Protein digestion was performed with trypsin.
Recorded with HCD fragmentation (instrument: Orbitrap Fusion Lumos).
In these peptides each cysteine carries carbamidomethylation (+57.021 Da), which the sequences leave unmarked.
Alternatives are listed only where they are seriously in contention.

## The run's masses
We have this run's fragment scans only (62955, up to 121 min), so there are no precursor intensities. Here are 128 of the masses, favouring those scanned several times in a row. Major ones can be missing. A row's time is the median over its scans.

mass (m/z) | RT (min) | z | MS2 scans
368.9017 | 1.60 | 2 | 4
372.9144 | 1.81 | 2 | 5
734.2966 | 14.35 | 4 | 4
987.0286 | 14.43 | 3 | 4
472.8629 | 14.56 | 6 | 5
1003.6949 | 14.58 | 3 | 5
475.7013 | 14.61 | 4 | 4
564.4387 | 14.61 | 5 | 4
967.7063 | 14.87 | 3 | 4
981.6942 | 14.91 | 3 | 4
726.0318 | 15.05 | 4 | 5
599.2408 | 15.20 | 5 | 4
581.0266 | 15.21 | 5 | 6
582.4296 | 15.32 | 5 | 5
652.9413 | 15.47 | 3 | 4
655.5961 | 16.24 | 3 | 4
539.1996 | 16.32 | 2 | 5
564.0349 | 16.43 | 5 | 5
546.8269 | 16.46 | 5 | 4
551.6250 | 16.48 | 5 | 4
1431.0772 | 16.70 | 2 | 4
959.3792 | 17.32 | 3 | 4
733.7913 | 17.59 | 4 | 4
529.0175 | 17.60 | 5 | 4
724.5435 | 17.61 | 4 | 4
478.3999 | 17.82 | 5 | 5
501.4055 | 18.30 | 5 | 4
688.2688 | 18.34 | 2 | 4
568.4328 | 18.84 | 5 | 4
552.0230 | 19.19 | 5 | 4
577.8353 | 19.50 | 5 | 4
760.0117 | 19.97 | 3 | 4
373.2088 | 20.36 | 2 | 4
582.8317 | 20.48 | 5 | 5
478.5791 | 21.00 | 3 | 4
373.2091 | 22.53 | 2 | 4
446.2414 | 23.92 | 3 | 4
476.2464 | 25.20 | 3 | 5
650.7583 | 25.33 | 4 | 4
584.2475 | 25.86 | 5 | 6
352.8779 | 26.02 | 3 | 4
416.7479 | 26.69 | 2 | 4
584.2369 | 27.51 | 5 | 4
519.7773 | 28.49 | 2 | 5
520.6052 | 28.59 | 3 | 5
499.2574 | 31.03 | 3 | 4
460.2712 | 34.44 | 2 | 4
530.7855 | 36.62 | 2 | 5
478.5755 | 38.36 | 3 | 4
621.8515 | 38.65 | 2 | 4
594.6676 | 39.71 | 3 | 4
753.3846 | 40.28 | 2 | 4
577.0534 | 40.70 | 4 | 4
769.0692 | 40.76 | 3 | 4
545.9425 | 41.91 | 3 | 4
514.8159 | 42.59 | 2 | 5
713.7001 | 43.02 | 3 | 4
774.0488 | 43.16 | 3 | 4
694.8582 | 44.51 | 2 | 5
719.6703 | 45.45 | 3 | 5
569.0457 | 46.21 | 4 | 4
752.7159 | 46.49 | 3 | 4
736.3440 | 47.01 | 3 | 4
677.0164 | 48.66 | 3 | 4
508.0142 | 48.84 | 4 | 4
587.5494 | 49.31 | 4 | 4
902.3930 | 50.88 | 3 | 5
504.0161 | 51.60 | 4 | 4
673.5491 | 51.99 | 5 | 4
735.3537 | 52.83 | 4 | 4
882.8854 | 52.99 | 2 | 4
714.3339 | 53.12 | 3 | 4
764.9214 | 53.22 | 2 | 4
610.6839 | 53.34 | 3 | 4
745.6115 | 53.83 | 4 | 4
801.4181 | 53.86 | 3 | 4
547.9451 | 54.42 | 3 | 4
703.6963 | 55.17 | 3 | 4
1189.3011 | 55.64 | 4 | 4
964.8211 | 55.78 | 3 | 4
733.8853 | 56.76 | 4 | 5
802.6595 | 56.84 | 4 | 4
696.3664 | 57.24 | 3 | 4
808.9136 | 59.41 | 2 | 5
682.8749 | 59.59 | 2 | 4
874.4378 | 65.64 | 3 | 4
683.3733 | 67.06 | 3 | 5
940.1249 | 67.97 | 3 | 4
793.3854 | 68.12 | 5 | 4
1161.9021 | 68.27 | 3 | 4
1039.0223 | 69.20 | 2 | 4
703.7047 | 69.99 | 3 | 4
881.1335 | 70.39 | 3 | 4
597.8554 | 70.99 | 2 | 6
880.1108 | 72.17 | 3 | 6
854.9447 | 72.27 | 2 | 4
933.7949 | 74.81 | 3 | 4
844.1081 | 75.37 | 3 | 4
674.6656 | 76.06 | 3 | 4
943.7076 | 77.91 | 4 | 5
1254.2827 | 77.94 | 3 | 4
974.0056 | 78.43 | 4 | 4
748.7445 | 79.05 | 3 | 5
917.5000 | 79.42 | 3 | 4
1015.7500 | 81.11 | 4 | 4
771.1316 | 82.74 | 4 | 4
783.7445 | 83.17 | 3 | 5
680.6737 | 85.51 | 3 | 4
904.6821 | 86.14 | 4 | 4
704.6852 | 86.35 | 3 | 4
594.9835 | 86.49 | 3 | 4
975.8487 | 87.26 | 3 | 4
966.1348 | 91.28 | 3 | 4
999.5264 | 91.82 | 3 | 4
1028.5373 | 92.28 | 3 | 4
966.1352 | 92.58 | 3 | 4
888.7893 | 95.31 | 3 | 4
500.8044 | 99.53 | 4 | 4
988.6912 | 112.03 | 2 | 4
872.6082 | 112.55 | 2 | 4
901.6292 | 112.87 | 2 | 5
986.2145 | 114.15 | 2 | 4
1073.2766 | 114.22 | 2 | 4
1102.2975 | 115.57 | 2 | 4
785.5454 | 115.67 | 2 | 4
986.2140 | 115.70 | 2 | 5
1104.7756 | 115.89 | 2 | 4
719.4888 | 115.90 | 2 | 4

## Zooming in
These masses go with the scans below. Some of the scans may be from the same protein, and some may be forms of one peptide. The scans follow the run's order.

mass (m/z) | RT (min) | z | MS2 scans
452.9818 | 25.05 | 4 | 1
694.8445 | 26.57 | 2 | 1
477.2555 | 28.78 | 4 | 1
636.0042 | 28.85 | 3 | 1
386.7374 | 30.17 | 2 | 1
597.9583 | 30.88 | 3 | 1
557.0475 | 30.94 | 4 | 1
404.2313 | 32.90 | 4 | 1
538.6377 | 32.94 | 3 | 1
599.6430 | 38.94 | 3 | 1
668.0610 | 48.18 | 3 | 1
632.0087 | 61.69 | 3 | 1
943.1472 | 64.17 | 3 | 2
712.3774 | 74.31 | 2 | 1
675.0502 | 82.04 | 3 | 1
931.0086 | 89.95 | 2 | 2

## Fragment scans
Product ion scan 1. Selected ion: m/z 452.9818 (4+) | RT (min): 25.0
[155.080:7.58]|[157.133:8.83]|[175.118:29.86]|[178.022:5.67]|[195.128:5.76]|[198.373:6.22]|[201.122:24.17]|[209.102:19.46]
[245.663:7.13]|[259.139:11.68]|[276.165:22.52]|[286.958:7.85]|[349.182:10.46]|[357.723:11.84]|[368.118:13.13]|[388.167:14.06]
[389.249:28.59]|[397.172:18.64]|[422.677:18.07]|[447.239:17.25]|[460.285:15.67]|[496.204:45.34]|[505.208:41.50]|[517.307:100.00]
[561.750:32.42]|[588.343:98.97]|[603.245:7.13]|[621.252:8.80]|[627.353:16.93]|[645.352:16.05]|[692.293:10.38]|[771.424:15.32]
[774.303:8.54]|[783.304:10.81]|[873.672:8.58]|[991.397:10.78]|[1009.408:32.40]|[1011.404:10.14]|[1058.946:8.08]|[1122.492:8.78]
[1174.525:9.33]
Candidates:
  TRMRCM[Oxidation]AQAIGQTLR (unlikely)
  TRM[Oxidation]RCMAQAIGQTLR (unlikely)
Peak labels for the first candidate: 175.12 y1; 389.25 y3; 195.13 y3^2; 517.31 y4; 1122.49 b9; 561.75 b9^2

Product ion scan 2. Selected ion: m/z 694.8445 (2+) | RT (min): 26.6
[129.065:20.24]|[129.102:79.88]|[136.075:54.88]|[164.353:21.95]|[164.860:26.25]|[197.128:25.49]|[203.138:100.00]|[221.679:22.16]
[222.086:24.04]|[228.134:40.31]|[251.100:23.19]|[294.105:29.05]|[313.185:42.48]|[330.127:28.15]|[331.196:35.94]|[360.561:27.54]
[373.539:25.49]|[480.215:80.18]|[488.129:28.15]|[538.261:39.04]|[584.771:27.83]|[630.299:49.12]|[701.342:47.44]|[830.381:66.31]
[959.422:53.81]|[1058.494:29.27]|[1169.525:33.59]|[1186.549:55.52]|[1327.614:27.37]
Candidates:
  GQKGMQAEEVQIA (confident)
Peak labels: 203.14 y2; 331.20 y3; 630.30 b6; 701.34 b7; 830.38 b8; 959.42 b9; 480.22 b9^2; 1058.49 b10; 1186.55 b11; 313.19 y3-H2O; 1169.53 b11-NH3; 584.77 b11-H2O^2; 228.13 int VQ; 330.13 int AEE

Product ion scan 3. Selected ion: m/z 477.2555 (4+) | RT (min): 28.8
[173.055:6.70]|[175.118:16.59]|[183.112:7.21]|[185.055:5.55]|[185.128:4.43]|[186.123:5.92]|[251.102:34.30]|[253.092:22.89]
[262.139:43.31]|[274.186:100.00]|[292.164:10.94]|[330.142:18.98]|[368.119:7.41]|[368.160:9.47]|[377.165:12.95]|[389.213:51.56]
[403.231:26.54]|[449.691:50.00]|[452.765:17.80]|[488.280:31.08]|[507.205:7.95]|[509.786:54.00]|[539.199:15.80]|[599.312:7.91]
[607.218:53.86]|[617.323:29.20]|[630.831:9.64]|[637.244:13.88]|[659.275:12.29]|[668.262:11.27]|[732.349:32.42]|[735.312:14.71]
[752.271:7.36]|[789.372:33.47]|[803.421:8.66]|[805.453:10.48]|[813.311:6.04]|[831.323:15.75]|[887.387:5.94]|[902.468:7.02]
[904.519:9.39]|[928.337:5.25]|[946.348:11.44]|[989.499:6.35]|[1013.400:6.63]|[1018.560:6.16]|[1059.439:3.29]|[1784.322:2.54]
Candidates:
  IKHPSEIVNVGDEVDVR (confident)
Peak labels: 175.12 y1; 274.19 y2; 389.21 y3; 488.28 y4; 617.32 y5; 732.35 y6; 789.37 y7; 805.45 b7; 403.23 b7^2; 904.52 b8; 452.77 b8^2; 1018.56 b9; 509.79 b9^2; 599.31 y5-H2O; 173.06 int GD

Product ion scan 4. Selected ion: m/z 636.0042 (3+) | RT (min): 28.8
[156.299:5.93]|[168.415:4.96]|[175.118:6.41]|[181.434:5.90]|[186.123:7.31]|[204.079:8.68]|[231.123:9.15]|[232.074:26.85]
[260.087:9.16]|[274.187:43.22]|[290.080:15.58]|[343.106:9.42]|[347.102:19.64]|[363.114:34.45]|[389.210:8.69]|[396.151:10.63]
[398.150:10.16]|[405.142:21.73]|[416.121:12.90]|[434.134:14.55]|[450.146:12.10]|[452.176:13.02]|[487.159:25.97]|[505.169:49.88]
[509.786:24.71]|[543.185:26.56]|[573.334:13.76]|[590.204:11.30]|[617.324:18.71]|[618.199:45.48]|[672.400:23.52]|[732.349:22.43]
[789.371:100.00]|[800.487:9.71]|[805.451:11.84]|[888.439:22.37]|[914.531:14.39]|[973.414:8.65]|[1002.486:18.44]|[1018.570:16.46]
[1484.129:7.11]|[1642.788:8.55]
The same neutral mass as scan 3, at another charge and at about the same time. Shared peaks include scan 3's b9, b9^2, y1, y2, y3, y5, y6 and y7.
Candidates:
  IKHPSEIVNVGDEVDVR (confident)
Peak labels: 175.12 y1; 274.19 y2; 389.21 y3; 617.32 y5; 732.35 y6; 789.37 y7; 888.44 y8; 1002.49 y9; 805.45 b7; 1018.57 b9; 509.79 b9^2

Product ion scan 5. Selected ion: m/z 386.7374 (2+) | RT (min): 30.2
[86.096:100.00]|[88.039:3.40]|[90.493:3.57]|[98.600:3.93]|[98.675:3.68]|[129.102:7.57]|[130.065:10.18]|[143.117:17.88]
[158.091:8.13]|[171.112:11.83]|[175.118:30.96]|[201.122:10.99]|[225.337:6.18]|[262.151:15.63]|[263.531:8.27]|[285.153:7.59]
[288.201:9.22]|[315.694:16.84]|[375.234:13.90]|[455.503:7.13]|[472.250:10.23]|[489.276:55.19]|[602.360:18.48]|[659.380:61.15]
Candidates:
  LGLNSLR (confident)
Peak labels: 175.12 y1; 288.20 y2; 375.23 y3; 489.28 y4; 602.36 y5; 659.38 y6; 171.11 b2; 158.09 y1-NH3; 472.25 y4-NH3; 143.12 a2; 201.12 int SL; 285.15 int GLN; 86.10 Imm-L/I

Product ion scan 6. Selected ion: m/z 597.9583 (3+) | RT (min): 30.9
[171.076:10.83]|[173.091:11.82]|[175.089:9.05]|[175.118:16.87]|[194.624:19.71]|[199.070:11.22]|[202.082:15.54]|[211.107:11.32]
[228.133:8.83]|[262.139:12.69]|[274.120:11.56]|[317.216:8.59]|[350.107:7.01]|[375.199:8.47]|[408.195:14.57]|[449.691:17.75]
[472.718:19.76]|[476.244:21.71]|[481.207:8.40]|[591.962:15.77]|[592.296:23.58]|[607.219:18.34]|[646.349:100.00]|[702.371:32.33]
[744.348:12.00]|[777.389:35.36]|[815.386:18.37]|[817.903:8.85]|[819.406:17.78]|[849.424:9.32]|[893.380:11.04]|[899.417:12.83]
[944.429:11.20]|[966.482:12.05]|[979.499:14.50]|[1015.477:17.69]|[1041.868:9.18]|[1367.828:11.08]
Candidates:
  TADKAADAAEAMGITAER (confident)
Peak labels: 175.12 y1; 375.20 y3; 476.24 y4; 646.35 y6; 777.39 y7; 173.09 b2; 744.35 b8; 815.39 b9; 408.20 b9^2; 944.43 b10; 472.72 b10^2

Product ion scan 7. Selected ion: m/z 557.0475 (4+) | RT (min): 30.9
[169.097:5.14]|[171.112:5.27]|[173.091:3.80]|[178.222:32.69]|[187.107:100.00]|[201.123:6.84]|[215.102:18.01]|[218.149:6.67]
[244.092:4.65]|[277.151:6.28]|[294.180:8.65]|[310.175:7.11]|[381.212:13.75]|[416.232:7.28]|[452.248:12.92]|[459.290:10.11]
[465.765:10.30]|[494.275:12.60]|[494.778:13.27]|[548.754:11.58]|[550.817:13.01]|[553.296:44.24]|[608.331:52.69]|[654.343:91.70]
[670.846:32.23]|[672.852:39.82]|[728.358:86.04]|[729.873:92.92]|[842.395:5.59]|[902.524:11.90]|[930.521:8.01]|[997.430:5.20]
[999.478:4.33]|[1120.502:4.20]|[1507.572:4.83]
Candidates:
  VAGGRPVHGVGIDENITTASFK (confident)
Peak labels: 294.18 y2; 381.21 y3; 452.25 y4; 553.30 y5; 277.15 y5^2; 654.34 y6; 171.11 b2; 416.23 b9^2; 930.52 b10; 465.77 b10^2; 494.28 b11^2; 550.82 b12^2; 608.33 b13^2; 672.85 b14^2; 729.87 b15^2; 902.52 a10; 173.09 int TA; 244.09 int EN; 494.78 b11^2 M+1

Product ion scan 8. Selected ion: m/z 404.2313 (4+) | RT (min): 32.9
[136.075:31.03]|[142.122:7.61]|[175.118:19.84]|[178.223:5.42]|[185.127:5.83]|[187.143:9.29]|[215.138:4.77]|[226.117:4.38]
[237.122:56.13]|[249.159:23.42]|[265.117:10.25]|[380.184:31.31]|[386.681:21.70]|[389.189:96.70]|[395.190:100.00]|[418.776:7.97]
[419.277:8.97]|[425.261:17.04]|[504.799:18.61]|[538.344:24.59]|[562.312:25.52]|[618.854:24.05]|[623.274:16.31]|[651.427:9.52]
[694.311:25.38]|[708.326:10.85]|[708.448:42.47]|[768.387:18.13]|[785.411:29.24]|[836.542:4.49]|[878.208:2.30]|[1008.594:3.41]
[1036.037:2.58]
Candidates:
  ITYIDGDKGILLHR (confident)
Peak labels: 175.12 y1; 425.26 y3; 538.34 y4; 651.43 y5; 708.45 y6; 836.54 y7; 418.78 y7^2; 1008.59 y9; 504.80 y9^2; 562.31 y10^2; 618.85 y11^2; 215.14 b2; 187.14 a2; 136.08 Imm-Y

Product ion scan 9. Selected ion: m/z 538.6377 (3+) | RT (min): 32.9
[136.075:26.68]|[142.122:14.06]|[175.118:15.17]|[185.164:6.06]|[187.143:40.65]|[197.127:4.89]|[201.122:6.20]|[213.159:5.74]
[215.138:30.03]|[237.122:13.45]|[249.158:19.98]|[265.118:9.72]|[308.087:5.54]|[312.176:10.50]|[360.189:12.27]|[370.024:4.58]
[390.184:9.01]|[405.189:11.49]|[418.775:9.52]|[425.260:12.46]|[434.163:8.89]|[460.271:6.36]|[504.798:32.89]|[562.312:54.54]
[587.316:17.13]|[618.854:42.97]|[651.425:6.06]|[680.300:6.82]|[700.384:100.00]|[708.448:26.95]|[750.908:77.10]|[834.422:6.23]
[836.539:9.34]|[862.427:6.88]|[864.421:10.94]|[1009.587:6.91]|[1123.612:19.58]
Same neutral mass as scan 8, in a different charge state and at about the same time. The peaks in common include scan 8's y3, y5, y6, y7, y7^2, y9^2, y10^2 and y11^2.
Candidates:
  ITYIDGDKGILLHR (confident)
Peak labels: 175.12 y1; 312.18 y2; 425.26 y3; 651.43 y5; 708.45 y6; 836.54 y7; 418.78 y7^2; 504.80 y9^2; 1123.61 y10; 562.31 y10^2; 618.85 y11^2; 700.38 y12^2; 750.91 y13^2; 215.14 b2; 197.13 b2-H2O; 360.19 b3-H2O; 187.14 a2; 237.12 int TY-CO; 265.12 int TY; 136.08 Imm-Y

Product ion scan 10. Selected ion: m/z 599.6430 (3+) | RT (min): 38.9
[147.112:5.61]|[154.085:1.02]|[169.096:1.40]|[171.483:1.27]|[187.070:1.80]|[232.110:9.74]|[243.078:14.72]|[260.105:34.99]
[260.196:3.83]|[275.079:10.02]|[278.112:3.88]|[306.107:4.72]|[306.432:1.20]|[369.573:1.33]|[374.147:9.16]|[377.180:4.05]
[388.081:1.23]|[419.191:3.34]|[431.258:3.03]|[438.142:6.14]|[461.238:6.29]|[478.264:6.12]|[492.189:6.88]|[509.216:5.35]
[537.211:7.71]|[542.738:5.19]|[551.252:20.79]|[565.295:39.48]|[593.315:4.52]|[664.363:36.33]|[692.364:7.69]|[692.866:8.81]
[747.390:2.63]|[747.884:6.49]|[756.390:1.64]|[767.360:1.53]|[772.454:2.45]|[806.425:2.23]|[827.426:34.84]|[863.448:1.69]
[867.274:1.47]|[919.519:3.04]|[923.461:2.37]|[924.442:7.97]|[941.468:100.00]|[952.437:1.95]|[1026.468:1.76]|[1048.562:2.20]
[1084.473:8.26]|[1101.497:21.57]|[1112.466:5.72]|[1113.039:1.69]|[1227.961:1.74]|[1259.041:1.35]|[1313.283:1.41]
Candidates:
  ADVQPTHEFILDNGLK (probable)
Peak labels: 147.11 y1; 260.20 y2; 431.26 y4; 772.45 y7; 919.52 y8; 1048.56 y9; 593.32 y10^2; 692.36 y12^2; 756.39 y13^2; 187.07 b2; 747.39 y13-H2O^2; 747.88 y13-NH3^2; 692.87 y12^2 M+1

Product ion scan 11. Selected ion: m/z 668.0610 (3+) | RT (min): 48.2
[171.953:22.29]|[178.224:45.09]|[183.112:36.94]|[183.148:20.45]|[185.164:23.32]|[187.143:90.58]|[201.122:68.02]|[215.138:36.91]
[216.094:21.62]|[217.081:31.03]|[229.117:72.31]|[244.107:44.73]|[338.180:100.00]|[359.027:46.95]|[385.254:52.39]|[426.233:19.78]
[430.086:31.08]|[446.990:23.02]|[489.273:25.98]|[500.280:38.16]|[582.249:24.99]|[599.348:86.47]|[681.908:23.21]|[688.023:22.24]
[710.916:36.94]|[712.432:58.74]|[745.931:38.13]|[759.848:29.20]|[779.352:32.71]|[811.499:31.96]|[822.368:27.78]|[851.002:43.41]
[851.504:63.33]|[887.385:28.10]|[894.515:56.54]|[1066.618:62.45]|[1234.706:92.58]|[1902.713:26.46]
Candidates:
  TLSPLAGKPAPASVLVDIPR (confident)
Peak labels: 385.25 y3; 500.28 y4; 599.35 y5; 712.43 y6; 811.50 y7; 1066.62 y10; 1234.71 y12; 681.91 y13^2; 745.93 y15^2; 851.00 y17^2; 894.52 y18^2; 215.14 b2; 187.14 a2; 183.11 int LS-H2O; 201.12 int LS; 229.12 int DI; 851.50 y17^2 M+1

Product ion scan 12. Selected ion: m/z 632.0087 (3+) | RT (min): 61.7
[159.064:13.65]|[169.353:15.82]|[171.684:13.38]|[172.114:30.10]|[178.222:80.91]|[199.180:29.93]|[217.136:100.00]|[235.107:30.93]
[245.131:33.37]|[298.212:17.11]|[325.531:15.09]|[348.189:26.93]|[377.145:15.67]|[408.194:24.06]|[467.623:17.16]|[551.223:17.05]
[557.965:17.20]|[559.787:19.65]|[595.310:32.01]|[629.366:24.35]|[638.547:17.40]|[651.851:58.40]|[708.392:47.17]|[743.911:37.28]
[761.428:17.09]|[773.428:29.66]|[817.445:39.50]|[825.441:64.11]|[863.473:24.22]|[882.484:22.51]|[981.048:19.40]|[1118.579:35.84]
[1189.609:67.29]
Candidates:
  MLYAIIASDVANSLEKR (confident)
Peak labels: 817.45 y7; 1118.58 y10; 559.79 y10^2; 1189.61 y11; 595.31 y11^2; 651.85 y12^2; 708.39 y13^2; 743.91 y14^2; 825.44 y15^2; 245.13 b2; 408.19 b3; 863.47 b8; 217.14 a2; 235.11 int YA; 298.21 int AII; 348.19 int LYA

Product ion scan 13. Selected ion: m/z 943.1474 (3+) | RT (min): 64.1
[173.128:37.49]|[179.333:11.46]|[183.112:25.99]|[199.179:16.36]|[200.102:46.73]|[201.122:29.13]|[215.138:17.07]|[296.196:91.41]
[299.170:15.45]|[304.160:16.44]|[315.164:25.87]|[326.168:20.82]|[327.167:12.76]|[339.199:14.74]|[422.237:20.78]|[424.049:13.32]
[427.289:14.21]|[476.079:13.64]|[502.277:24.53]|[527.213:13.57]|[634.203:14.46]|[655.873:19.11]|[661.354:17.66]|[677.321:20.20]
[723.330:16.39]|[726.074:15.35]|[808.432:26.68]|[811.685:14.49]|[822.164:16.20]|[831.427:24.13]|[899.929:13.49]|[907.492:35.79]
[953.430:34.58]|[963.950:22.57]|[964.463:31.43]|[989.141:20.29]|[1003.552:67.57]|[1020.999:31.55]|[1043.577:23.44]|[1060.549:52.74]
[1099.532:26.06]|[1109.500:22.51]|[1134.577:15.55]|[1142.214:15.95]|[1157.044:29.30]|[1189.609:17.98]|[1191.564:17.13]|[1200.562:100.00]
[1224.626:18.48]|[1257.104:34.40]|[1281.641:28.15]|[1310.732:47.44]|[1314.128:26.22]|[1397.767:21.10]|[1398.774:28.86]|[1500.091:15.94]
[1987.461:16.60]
Candidates:
  SINIDGPPLQAAFNAEGEPTQAALGFAK (probable)
Peak labels: 183.11 y3^2; 422.24 y4; 339.20 y7^2; 1003.55 y10; 502.28 y10^2; 1189.61 y12; 201.12 b2; 315.16 b3; 907.49 b9; 1134.58 y23-NH3^2; 1191.56 y24-H2O^2; 173.13 a2; 327.17 int PTQ

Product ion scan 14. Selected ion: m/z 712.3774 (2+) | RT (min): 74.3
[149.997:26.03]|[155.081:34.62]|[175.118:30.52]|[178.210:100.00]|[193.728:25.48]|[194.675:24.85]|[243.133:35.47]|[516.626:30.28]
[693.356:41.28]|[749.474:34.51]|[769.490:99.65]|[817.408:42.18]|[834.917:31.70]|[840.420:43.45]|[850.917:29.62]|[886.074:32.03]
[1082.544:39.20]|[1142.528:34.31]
Candidates:
  ELVELFFEEIR (probable)
Peak labels: 175.12 y1; 693.36 y5; 840.42 y6; 1082.54 y8; 243.13 b2

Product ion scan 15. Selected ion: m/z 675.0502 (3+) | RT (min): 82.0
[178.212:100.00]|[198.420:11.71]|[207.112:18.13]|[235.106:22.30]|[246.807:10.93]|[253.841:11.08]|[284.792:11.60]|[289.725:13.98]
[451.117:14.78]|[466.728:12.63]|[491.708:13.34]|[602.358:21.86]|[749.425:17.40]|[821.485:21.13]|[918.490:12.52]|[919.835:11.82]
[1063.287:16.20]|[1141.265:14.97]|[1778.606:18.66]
Candidates:
  AYFPIDKVLGGLFSIVQR (possible)
Peak labels: 602.36 y5; 749.43 y6; 821.49 y15^2; 235.11 b2; 207.11 a2

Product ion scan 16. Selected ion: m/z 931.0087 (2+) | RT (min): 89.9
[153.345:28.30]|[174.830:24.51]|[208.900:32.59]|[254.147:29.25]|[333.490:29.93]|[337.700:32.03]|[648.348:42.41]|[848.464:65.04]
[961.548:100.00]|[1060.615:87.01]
Candidates:
  EGITATDLVLTVTQMLR (probable)
Peak labels: 648.35 y5; 848.46 y7; 961.55 y8; 1060.62 y9

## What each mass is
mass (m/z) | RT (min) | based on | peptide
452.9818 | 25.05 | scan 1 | TRMRCM[Oxidation]AQAIGQTLR (only a guess)
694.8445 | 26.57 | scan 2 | GQKGMQAEEVQIA
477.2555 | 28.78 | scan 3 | IKHPSEIVNVGDEVDVR
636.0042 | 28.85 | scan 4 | IKHPSEIVNVGDEVDVR
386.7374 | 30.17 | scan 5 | LGLNSLR
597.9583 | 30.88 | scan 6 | TADKAADAAEAMGITAER
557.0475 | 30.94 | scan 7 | VAGGRPVHGVGIDENITTASFK
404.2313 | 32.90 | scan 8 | ITYIDGDKGILLHR
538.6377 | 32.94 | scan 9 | ITYIDGDKGILLHR
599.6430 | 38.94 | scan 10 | ADVQPTHEFILDNGLK
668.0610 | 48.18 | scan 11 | TLSPLAGKPAPASVLVDIPR
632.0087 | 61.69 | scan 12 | MLYAIIASDVANSLEKR
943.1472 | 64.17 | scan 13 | SINIDGPPLQAAFNAEGEPTQAALGFAK
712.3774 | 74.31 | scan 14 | ELVELFFEEIR
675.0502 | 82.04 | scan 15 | AYFPIDKVLGGLFSIVQR (uncertain)
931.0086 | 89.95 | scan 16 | EGITATDLVLTVTQMLR